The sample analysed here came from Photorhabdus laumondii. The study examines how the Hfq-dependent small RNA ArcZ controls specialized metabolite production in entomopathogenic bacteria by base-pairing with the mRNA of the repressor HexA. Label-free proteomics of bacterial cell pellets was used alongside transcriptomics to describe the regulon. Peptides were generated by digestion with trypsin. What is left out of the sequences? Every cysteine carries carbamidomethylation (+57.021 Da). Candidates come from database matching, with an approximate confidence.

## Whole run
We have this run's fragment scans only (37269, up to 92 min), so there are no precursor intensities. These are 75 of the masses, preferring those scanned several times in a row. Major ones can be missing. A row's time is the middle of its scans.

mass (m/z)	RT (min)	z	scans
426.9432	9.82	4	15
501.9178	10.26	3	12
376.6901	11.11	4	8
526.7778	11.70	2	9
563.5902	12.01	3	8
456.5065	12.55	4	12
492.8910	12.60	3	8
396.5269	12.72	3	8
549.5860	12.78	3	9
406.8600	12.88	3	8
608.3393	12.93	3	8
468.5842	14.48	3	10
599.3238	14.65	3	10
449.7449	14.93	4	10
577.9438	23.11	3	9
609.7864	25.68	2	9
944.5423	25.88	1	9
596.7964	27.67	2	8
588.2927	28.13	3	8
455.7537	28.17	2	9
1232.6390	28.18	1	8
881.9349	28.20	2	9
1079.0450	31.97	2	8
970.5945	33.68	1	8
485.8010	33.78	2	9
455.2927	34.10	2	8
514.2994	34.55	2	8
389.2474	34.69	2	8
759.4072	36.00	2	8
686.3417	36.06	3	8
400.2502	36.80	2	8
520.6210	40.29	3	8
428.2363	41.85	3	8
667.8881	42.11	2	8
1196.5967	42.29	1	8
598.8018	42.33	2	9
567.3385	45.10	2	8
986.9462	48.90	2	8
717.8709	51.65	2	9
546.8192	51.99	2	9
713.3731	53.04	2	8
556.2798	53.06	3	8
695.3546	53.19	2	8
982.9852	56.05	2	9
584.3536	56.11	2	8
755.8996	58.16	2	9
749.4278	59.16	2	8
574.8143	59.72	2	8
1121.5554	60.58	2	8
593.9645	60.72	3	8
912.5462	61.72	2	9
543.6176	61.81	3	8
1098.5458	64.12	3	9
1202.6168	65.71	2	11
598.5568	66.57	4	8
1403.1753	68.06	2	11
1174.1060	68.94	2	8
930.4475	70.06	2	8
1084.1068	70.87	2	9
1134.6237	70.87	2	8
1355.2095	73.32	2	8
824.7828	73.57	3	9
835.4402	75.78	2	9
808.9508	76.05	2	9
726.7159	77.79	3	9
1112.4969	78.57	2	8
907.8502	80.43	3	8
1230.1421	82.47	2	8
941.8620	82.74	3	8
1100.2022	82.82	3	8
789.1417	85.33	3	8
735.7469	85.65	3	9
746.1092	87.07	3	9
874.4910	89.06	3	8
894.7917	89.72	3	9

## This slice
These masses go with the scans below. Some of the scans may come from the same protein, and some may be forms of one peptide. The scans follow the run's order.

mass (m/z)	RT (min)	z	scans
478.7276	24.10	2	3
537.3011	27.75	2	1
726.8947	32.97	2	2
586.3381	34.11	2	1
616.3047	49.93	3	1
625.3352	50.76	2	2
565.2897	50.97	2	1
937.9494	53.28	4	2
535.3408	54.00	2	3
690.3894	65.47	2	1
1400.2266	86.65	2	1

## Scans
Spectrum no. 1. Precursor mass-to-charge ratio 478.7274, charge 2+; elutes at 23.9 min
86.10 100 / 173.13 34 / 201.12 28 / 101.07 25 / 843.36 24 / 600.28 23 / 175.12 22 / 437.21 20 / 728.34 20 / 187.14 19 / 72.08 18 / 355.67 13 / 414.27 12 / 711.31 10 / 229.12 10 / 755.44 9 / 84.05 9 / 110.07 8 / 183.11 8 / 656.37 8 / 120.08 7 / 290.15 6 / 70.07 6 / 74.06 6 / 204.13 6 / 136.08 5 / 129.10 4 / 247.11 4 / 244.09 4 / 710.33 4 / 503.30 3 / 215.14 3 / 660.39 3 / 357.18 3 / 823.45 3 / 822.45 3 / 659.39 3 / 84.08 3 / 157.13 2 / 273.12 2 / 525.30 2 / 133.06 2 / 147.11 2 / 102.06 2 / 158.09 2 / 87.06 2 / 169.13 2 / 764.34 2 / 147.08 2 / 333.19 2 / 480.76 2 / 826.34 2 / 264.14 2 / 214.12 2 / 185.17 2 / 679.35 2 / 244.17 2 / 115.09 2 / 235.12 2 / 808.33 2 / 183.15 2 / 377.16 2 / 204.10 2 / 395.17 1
Labelled peaks:
  175.12 y1
  290.15 y2
  437.21 y3
  600.28 y4
  728.34 y5
  843.36 y6
  229.12 b2
  357.18 b3
  158.09 y1-17
  273.12 y2-17
  710.33 y5-18
  711.31 y5-17
  355.67 y5-18^2+
  826.34 y6-17
  201.12 a2
  244.09 internal DQ
  84.05 Imm-Q-17
  86.10 Imm-L/I
  101.07 Imm-Q
  120.08 Imm-F
  136.08 Imm-Y
Proposed sequence: LDQYFDR
Est. probability: 0.99
Protein: Ribosome hibernation promoting factor (GPY51_08930, A0A6L9JHW8)

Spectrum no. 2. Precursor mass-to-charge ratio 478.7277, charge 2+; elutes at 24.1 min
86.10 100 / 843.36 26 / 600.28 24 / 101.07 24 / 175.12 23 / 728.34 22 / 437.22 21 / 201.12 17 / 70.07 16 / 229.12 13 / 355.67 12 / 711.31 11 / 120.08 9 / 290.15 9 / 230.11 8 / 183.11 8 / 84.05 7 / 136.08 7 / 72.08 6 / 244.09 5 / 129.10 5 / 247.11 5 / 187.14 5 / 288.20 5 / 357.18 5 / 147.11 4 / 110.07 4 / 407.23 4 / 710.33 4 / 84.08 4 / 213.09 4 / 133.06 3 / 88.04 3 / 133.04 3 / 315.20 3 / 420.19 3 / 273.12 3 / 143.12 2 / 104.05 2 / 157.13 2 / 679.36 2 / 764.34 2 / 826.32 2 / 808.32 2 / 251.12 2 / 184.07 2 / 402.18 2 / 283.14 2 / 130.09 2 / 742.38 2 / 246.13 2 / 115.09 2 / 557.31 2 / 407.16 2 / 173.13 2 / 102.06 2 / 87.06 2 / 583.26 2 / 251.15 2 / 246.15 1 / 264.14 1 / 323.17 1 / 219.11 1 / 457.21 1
The same precursor as scan 1 and at about the same time. Shared peaks include that scan's b2, b3, y1, y2, y3, y4, y5 and y6.
Labelled peaks:
  175.12 y1
  290.15 y2
  437.22 y3
  600.28 y4
  728.34 y5
  843.36 y6
  229.12 b2
  357.18 b3
  273.12 y2-17
  420.19 y3-17
  583.26 y4-17
  710.33 y5-18
  711.31 y5-17
  355.67 y5-18^2+
  201.12 a2
  244.09 internal DQ
  407.16 internal DQY
  84.05 Imm-Q-17
  86.10 Imm-L/I
  88.04 Imm-D
  101.07 Imm-Q
  120.08 Imm-F
  136.08 Imm-Y
Proposed sequence: LDQYFDR
Est. probability: 0.99
Protein: Ribosome hibernation promoting factor (GPY51_08930, A0A6L9JHW8)

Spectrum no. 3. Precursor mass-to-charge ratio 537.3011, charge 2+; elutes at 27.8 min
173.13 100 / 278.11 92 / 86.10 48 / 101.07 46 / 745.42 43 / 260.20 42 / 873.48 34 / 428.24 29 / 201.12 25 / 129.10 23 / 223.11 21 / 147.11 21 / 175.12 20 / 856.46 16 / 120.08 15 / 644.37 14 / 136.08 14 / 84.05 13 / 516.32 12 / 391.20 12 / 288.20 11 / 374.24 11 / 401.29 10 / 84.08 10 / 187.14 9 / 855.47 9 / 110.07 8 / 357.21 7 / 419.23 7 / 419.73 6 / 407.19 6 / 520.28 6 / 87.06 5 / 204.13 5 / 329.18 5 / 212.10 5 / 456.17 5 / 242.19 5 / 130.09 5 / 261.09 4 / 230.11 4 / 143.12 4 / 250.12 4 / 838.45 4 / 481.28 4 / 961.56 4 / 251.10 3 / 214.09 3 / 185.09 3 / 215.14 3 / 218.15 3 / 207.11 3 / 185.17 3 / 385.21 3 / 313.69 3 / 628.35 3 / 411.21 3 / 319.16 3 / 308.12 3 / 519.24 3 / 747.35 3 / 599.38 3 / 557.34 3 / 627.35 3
Labelled peaks:
  175.12 y1
  288.20 y2
  401.29 y3
  516.32 y4
  644.37 y5
  745.42 y6
  873.48 y7
  201.12 b2
  329.18 b3
  627.35 y5-17
  313.69 y5-18^2+
  855.47 y7-18
  856.46 y7-17
  428.24 y7-18^2+
  173.13 a2
  212.10 internal QT-18
  230.11 internal QT
  84.05 Imm-Q-17
  86.10 Imm-L/I
  101.07 Imm-Q
Proposed sequence: SLQTQDIIR
Est. probability: 0.99
Protein: Formate dehydrogenase iron-sulfur subunit (fdxH, A0A6L9JNC0)
Probably co-isolated: SYGVGNAPQHPELLK (3+), giving y1 147.11, b2 251.10, y2 260.20, b3 308.12, b4 407.19, y5 599.38, y8 961.56

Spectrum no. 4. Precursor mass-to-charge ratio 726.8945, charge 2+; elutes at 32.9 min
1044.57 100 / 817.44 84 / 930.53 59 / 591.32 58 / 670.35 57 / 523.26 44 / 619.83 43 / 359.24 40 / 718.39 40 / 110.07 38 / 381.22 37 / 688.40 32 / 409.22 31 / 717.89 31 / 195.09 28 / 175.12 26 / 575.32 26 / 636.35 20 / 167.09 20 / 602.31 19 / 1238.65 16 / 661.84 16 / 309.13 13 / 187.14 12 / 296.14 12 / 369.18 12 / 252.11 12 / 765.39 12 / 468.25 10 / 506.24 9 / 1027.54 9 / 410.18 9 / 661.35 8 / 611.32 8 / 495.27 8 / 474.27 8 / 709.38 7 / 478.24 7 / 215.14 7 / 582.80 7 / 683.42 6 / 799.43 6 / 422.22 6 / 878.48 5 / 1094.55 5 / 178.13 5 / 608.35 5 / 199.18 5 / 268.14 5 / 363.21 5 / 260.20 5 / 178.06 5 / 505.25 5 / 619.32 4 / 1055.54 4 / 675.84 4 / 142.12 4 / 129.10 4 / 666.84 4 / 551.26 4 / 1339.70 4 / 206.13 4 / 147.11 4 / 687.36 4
Labelled peaks:
  175.12 y1
  359.24 y3
  474.27 y4
  575.32 y5
  688.40 y6
  817.44 y7
  930.53 y8
  1044.57 y9
  591.32 y10^2+
  1238.65 y11
  619.83 y11^2+
  1339.70 y12
  670.35 y12^2+
  215.14 b2
  409.22 b4
  523.26 b5
  636.35 b6
  765.39 b7
  878.48 b8
  1094.55 b10
  799.43 y7-18
  1027.54 y9-17
  582.80 y10-17^2+
  611.32 y11-17^2+
  661.35 y12-18^2+
  661.84 y12-17^2+
  505.25 b5-18
  506.24 b5-17
  619.32 b6-17
  187.14 a2
  381.22 a4
  495.27 a5
  608.35 a6
  717.89 precursor-18^2+
  718.39 precursor-17^2+
  167.09 internal GH-28
  195.09 internal GH
  252.11 internal HN
  296.14 internal TGH
  309.13 internal GHN
  410.18 internal TGHN
  422.22 internal GHNI
  110.07 Imm-H
Proposed sequence: ITGHNIEITDALR
Est. probability: 0.99
Protein: Ribosome hibernation promoting factor (GPY51_08930, A0A6L9JHW8)

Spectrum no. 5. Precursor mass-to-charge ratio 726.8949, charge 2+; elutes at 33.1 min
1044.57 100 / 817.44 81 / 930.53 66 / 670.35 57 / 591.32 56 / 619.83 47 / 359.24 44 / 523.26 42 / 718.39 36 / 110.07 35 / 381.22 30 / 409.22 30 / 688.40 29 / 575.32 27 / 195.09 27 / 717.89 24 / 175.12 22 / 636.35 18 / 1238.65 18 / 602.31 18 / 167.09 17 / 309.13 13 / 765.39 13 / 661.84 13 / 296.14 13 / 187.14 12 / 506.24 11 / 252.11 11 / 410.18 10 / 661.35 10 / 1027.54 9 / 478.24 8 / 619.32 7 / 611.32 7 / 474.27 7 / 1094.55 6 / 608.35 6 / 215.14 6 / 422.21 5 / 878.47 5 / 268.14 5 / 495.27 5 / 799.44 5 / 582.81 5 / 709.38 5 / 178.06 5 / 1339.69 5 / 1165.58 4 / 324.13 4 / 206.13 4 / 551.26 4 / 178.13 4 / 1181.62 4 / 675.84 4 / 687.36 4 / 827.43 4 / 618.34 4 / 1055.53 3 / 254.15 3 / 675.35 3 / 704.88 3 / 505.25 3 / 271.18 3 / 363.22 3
Same precursor as scan 4 and at about the same time. Shared peaks include scan 4's y7, y8, y9, y10^2+, y11, y11^2+, y12 and y12^2+.
Labelled peaks:
  175.12 y1
  359.24 y3
  474.27 y4
  575.32 y5
  688.40 y6
  817.44 y7
  930.53 y8
  1044.57 y9
  1181.62 y10
  591.32 y10^2+
  1238.65 y11
  619.83 y11^2+
  1339.69 y12
  670.35 y12^2+
  215.14 b2
  409.22 b4
  523.26 b5
  636.35 b6
  765.39 b7
  878.47 b8
  1094.55 b10
  1165.58 b11
  271.18 y2-17
  799.44 y7-18
  1027.54 y9-17
  582.81 y10-17^2+
  611.32 y11-17^2+
  661.35 y12-18^2+
  661.84 y12-17^2+
  254.15 b3-18
  505.25 b5-18
  506.24 b5-17
  618.34 b6-18
  619.32 b6-17
  187.14 a2
  381.22 a4
  495.27 a5
  608.35 a6
  717.89 precursor-18^2+
  718.39 precursor-17^2+
  167.09 internal GH-28
  195.09 internal GH
  252.11 internal HN
  296.14 internal TGH
  309.13 internal GHN
  410.18 internal TGHN
  422.21 internal GHNI
  110.07 Imm-H
Proposed sequence: ITGHNIEITDALR
Est. probability: 0.99
Protein: Ribosome hibernation promoting factor (GPY51_08930, A0A6L9JHW8)

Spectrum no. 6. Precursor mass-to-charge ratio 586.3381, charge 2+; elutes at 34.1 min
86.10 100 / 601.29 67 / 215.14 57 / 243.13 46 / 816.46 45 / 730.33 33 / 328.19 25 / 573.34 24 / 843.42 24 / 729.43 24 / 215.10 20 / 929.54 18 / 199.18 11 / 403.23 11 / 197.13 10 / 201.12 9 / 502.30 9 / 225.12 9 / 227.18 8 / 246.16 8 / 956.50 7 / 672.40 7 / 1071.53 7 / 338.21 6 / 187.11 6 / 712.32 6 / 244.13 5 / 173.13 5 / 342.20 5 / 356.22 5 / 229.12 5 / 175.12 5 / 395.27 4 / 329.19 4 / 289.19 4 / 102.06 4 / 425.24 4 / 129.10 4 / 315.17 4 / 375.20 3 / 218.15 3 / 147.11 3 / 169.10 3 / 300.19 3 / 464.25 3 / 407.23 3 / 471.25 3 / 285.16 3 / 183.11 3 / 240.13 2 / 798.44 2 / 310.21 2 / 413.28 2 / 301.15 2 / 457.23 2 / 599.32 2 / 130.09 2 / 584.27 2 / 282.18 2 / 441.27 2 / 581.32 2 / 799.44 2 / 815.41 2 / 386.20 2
Labelled peaks:
  147.11 y1
  218.15 y2
  289.19 y3
  403.23 y4
  502.30 y5
  573.34 y6
  672.40 y7
  729.43 y8
  816.46 y9
  929.54 y10
  243.13 b2
  129.10 y1-18
  130.09 y1-17
  201.12 y2-17
  386.20 y4-17
  798.44 y9-18
  799.44 y9-17
  225.12 b2-18
  338.21 b3-18
  425.24 b4-18
  102.06 a1
  215.14 a2
  199.18 internal LL-28
  227.18 internal LL
  244.13 internal SGV
  285.16 internal AVN
  315.17 internal SGVA
  86.10 Imm-L/I
Proposed sequence: ELLSGVAVNAAK
Est. probability: 0.99
Protein: Transcription antitermination protein NusB (nusB, Q7N0J0)
Probably co-isolated: VDLLEPEEAR (2+), giving y1 175.12, b2 215.10, y2 246.16, b3 328.19, y3 375.20, b4 441.27, y5 601.29, y6 730.33, y7 843.42, y8 956.50, y9 1071.53

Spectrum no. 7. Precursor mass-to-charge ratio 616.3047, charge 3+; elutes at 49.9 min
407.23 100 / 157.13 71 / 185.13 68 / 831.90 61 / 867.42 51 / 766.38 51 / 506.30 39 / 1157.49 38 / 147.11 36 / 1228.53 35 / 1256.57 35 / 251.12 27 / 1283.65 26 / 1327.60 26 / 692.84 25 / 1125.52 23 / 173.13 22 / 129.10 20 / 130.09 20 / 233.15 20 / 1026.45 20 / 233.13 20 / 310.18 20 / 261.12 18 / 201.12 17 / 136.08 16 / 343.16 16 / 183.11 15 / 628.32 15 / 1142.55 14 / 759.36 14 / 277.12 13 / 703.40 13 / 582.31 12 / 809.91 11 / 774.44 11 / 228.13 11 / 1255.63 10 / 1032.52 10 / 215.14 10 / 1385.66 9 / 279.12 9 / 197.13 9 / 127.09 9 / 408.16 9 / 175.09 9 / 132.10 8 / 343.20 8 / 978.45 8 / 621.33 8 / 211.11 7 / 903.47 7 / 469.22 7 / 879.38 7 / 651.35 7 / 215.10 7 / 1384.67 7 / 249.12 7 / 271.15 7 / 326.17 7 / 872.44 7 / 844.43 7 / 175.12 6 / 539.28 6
Labelled peaks:
  147.11 y1
  310.18 y2
  407.23 y3
  506.30 y4
  621.33 y5
  1142.55 y9
  1255.63 y10
  628.32 y10^2+
  1384.67 y11
  692.84 y11^2+
  766.38 y12^2+
  831.90 y13^2+
  867.42 y14^2+
  185.13 b2
  129.10 y1-18
  130.09 y1-17
  1125.52 y9-17
  157.13 a2
  173.13 internal LS-28
  183.11 internal LS-18
  197.13 internal VP
  201.12 internal LS
  215.10 internal DV
  233.13 internal PY-28
  249.12 internal FE-28
  251.12 internal MF-28
  261.12 internal PY
  277.12 internal FE
  279.12 internal MF
  408.16 internal MFE
  136.08 Imm-Y
  1385.66 y11 iso1
Proposed sequence: IAMFELSYRDDVPYK
Est. probability: 0.99
Protein: Transcription antitermination protein NusB (nusB, Q7N0J0)
Probably co-isolated: LNPTHPNIDYVLYMR (3+), giving y1 175.12, b2 228.13, y3 469.22, y4 582.31, y6 844.43, y10 1283.65

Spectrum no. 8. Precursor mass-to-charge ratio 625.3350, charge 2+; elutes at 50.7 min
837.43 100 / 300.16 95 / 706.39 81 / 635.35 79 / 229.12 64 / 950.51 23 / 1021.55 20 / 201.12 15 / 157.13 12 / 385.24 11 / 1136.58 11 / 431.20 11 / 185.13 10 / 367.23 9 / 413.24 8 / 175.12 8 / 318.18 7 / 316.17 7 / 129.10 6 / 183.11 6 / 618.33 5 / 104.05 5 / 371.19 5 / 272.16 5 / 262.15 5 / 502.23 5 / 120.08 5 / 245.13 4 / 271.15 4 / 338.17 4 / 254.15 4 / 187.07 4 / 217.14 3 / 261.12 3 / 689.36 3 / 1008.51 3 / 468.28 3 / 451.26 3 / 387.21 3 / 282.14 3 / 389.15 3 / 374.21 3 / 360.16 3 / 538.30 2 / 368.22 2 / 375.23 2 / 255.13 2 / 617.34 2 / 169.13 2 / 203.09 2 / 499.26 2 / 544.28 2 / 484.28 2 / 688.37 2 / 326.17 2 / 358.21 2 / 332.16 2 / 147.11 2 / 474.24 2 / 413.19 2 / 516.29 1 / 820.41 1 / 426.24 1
Labelled peaks:
  175.12 y1
  262.15 y2
  375.23 y3
  538.30 y4
  635.35 y5
  318.18 y5^2+
  706.39 y6
  837.43 y7
  950.51 y8
  1021.55 y9
  1136.58 y10
  229.12 b2
  300.16 b3
  413.24 b4
  544.28 b5
  358.21 y3-17
  617.34 y5-18
  618.33 y5-17
  688.37 y6-18
  689.36 y6-17
  820.41 y7-17
  282.14 b3-18
  201.12 a2
  272.16 a3
  385.24 a4
  516.29 a5
  157.13 internal AL-28
  185.13 internal AL
  187.07 internal DA
  203.09 internal MA
  217.14 internal LM-28
  245.13 internal LM
  261.12 internal PY
  316.17 internal ALM
  332.16 internal APY
  374.21 internal PYL
  387.21 internal ALMA
  431.20 internal DALM
  104.05 Imm-M
Proposed sequence: LDALMAPYLSR
Est. probability: 0.99
Protein: Transcription antitermination protein NusB (nusB, Q7N0J0)

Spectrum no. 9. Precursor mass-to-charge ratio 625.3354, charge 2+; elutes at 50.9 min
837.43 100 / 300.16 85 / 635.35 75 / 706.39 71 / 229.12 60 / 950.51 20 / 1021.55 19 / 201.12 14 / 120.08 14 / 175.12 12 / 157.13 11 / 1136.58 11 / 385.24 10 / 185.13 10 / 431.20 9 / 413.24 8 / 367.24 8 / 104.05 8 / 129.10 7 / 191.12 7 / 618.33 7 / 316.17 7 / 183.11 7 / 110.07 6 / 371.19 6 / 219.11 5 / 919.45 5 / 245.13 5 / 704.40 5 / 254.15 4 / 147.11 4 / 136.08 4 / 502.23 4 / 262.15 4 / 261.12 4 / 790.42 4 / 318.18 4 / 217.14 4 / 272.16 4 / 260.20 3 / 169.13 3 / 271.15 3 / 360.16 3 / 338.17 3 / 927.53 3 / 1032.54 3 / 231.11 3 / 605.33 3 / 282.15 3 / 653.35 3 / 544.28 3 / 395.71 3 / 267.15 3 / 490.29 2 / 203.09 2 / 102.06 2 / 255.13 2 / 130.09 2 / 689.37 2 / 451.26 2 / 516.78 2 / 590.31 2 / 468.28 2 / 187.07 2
Same precursor as scan 8 and at about the same time. The peaks in common include scan 8's y2, y5, y5^2+, y6, y7, y8, y9 and y10.
Labelled peaks:
  175.12 y1
  262.15 y2
  635.35 y5
  318.18 y5^2+
  706.39 y6
  837.43 y7
  950.51 y8
  1021.55 y9
  1136.58 y10
  229.12 b2
  300.16 b3
  413.24 b4
  544.28 b5
  618.33 y5-17
  689.37 y6-17
  282.15 b3-18
  201.12 a2
  272.16 a3
  385.24 a4
  157.13 internal AL-28
  185.13 internal AL
  187.07 internal DA
  203.09 internal MA
  217.14 internal LM-28
  245.13 internal LM
  261.12 internal PY
  316.17 internal ALM
  431.20 internal DALM
  104.05 Imm-M
  136.08 Imm-Y
Proposed sequence: LDALMAPYLSR
Est. probability: 0.99
Protein: Transcription antitermination protein NusB (nusB, Q7N0J0)

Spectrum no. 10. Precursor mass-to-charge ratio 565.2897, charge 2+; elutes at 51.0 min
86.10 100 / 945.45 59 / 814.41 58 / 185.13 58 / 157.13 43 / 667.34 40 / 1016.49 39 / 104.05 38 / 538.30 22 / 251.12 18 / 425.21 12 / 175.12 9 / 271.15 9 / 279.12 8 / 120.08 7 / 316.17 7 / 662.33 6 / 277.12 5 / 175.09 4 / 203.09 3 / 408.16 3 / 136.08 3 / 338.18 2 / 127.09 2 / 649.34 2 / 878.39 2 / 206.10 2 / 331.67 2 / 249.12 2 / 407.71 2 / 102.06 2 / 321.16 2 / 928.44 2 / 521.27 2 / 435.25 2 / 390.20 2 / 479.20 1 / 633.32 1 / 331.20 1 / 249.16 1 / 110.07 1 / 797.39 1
Relative to scan 7, this peptide measures about 717.33 Da lighter. Recurring here: that scan's b2. Moved by the same mass, divided by the ion's charge: scan 7's y9 to 425.21 (y3 here), y10 to 538.30 (y4 here), y11 to 667.34 (y5 here), y12^2+ to 407.71 (y6^2+ here).
Labelled peaks:
  175.12 y1
  338.18 y2
  425.21 y3
  538.30 y4
  667.34 y5
  814.41 y6
  407.71 y6^2+
  945.45 y7
  1016.49 y8
  185.13 b2
  316.17 b3
  321.16 y2-17
  521.27 y4-17
  649.34 y5-18
  797.39 y6-17
  157.13 a2
  175.09 internal AM-28
  203.09 internal AM
  249.12 internal FE-28
  251.12 internal MF-28
  277.12 internal FE
  279.12 internal MF
  390.20 internal FEL
  408.16 internal MFE
  479.20 internal AMFE
  86.10 Imm-L/I
  102.06 Imm-E
  104.05 Imm-M
  120.08 Imm-F
  136.08 Imm-Y
Proposed sequence: IAMFELSYR
Est. probability: 0.99
Protein: Transcription antitermination protein NusB (nusB, Q7N0J0)

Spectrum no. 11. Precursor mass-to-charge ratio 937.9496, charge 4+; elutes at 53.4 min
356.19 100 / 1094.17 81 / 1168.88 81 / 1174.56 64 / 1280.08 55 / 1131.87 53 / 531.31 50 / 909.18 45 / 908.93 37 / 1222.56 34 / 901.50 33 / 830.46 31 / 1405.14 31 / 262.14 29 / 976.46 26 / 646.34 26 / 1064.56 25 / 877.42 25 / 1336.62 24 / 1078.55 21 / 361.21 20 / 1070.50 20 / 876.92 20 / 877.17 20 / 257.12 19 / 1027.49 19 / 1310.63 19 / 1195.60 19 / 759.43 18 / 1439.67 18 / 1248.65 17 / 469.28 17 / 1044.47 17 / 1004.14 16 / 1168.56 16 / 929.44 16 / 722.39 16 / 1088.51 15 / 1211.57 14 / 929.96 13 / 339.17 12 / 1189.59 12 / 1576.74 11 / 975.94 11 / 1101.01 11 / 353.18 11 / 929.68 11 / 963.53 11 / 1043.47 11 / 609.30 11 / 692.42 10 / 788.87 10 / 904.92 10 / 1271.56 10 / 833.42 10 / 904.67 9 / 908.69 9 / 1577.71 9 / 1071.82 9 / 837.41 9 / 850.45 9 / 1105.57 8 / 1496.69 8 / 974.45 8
Labelled peaks:
  262.14 y2
  361.21 y3
  531.31 y5
  646.34 y6
  759.43 y7
  830.46 y8
  901.50 y9
  1064.56 y10
  1195.60 y11
  1310.63 y12
  1439.67 y13
  1576.74 y14
  788.87 y14^2+
  975.94 y18^2+
  1044.47 y19^2+
  1101.01 y20^2+
  1222.56 y23^2+
  1280.08 y24^2+
  1336.62 y25^2+
  1405.14 y26^2+
  1027.49 y29^3+
  1070.50 y30^3+
  1094.17 y31^3+
  1131.87 y32^3+
  1174.56 y33^3+
  356.19 b3
  469.28 b4
  1271.56 y24-17^2+
  1496.69 y28-17^2+
  339.17 b3-17
  722.39 b7-18
  1211.57 b23-17^2+
  257.12 internal QQ
Proposed sequence: VQQIAEATVHIN[Deamidated]GGELHASSEHEDMYAAIDGLVDK
Est. probability: 0.95
Protein: Ribosome hibernation promoting factor (GPY51_08930, A0A6L9JHW8)

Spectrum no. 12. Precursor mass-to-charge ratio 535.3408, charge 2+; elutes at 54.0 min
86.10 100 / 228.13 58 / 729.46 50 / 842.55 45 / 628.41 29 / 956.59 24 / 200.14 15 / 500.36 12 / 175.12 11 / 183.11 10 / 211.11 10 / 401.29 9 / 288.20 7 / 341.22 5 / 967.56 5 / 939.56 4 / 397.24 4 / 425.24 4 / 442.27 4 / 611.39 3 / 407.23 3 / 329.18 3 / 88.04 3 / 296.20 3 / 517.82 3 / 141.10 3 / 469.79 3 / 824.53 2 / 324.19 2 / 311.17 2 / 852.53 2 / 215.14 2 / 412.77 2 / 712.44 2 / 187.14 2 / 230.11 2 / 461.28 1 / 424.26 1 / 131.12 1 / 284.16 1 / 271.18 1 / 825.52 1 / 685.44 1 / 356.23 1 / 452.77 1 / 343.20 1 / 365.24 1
Labelled peaks:
  175.12 y1
  288.20 y2
  401.29 y3
  500.36 y4
  628.41 y5
  729.46 y6
  365.24 y6^2+
  842.55 y7
  956.59 y8
  228.13 b2
  341.22 b3
  442.27 b4
  271.18 y2-17
  611.39 y5-17
  712.44 y6-17
  356.23 y6-18^2+
  824.53 y7-18
  825.52 y7-17
  412.77 y7-18^2+
  939.56 y8-17
  469.79 y8-18^2+
  211.11 b2-17
  324.19 b3-17
  424.26 b4-18
  425.24 b4-17
  200.14 a2
  187.14 internal LT-28
  215.14 internal LT
  230.11 internal TQ
  311.17 internal NLT-18
  329.18 internal NLT
  343.20 internal LTQ
  86.10 Imm-L/I
Proposed sequence: INLTQVILR
Est. probability: 0.99
Protein: Ribosome hibernation promoting factor (GPY51_08930, A0A6L9JHW8)

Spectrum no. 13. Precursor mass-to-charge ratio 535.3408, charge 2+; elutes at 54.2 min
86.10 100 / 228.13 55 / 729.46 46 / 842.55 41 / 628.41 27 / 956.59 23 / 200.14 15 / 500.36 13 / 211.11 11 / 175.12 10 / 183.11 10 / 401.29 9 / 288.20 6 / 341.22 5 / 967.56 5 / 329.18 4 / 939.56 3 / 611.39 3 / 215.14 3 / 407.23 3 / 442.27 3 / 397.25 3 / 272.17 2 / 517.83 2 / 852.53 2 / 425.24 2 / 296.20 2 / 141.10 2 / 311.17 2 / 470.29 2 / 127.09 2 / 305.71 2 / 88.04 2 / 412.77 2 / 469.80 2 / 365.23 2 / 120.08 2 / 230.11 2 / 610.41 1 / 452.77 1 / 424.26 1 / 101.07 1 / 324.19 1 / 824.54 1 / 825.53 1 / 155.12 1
The same precursor as scan 12 and at about the same time. Shared peaks include scan 12's y2, y3, y4, y5, y6, y6^2+, y7 and y8.
Labelled peaks:
  175.12 y1
  288.20 y2
  401.29 y3
  500.36 y4
  628.41 y5
  729.46 y6
  365.23 y6^2+
  842.55 y7
  956.59 y8
  228.13 b2
  341.22 b3
  442.27 b4
  611.39 y5-17
  824.54 y7-18
  825.53 y7-17
  412.77 y7-18^2+
  939.56 y8-17
  469.80 y8-18^2+
  211.11 b2-17
  324.19 b3-17
  424.26 b4-18
  425.24 b4-17
  200.14 a2
  215.14 internal LT
  230.11 internal TQ
  311.17 internal NLT-18
  329.18 internal NLT
  86.10 Imm-L/I
  101.07 Imm-Q
  470.29 y8-18^2+ iso1
Proposed sequence: INLTQVILR
Est. probability: 0.99
Protein: Ribosome hibernation promoting factor (GPY51_08930, A0A6L9JHW8)

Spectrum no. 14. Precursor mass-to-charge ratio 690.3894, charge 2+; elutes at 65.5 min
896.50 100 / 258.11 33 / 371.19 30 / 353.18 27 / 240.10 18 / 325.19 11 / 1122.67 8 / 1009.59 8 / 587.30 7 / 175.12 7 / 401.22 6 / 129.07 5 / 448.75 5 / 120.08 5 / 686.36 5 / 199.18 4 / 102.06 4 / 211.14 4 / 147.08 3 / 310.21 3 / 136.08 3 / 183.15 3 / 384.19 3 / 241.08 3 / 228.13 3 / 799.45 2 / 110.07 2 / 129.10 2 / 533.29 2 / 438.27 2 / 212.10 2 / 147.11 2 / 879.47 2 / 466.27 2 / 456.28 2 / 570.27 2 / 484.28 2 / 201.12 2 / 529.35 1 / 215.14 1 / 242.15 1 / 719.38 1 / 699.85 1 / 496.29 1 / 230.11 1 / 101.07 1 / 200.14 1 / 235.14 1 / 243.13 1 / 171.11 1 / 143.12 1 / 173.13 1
Labelled peaks:
  175.12 y1
  401.22 y3
  587.30 y4
  686.36 y5
  799.45 y6
  896.50 y7
  448.75 y7^2+
  1009.59 y8
  1122.67 y9
  258.11 b2
  371.19 b3
  484.28 b4
  384.19 y3-17
  570.27 y4-17
  879.47 y7-17
  496.29 y8-18^2+
  240.10 b2-18
  241.08 b2-17
  353.18 b3-18
  466.27 b4-18
  102.06 a1
  230.11 a2
  456.28 a4
  183.15 internal IP-28
  211.14 internal IP
  242.15 internal QL
  310.21 internal PLV
  101.07 Imm-Q
Proposed sequence: EQLIPLVWPER
Est. probability: 0.99
Protein: Uncharacterized protein (GPY51_17275, A0A6L9JS81)

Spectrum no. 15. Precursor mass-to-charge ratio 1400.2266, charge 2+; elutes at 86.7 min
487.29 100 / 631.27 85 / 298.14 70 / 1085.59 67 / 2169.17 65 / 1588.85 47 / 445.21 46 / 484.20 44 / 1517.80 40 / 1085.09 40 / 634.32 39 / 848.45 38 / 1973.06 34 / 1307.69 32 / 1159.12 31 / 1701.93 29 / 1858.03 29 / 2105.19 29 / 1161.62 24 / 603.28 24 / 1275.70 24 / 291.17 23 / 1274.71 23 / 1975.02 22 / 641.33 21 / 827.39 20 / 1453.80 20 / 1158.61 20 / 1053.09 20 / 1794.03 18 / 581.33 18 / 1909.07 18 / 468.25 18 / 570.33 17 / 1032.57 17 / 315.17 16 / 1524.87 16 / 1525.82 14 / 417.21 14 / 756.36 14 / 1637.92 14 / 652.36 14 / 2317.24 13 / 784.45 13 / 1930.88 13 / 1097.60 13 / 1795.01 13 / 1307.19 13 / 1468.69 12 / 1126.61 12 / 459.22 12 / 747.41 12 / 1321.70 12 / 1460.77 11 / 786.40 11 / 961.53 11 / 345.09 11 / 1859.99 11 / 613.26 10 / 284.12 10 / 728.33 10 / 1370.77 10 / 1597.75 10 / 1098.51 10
Labelled peaks: none
Proposed sequence: unassigned

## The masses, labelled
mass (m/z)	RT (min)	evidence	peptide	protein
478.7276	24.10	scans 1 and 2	LDQYFDR	Ribosome hibernation promoting factor (A0A6L9JHW8)
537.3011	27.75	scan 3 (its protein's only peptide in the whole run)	SLQTQDIIR	fdxH (rests on one peptide)
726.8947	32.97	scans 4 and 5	ITGHNIEITDALR	Ribosome hibernation promoting factor (A0A6L9JHW8)
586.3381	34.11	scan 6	ELLSGVAVNAAK	nusB
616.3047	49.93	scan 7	IAMFELSYRDDVPYK	nusB
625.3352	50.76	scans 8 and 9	LDALMAPYLSR	nusB
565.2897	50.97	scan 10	IAMFELSYR	nusB
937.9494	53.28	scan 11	VQQIAEATVHIN[Deamidated]GGELHASSEHEDMYAAIDGLVDK	Ribosome hibernation promoting factor (A0A6L9JHW8)
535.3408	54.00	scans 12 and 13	INLTQVILR	Ribosome hibernation promoting factor (A0A6L9JHW8)
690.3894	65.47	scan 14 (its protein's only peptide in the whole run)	EQLIPLVWPER	Uncharacterized protein (A0A6L9JS81) (rests on one peptide)
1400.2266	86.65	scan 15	not assigned	-

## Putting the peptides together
- Scans 1, 2, 4, 5, 11, 12 and 13: 4 peptides of Ribosome hibernation promoting factor (GPY51_08930, A0A6L9JHW8). These scans cover residues 5-17, 27-42 and 46-80 of its 95 residues.
- Scans 6, 7, 8, 9 and 10: 4 peptides of Transcription antitermination protein NusB (nusB, Q7N0J0). These scans cover residues 50-72 and 87-101 of its 138 residues.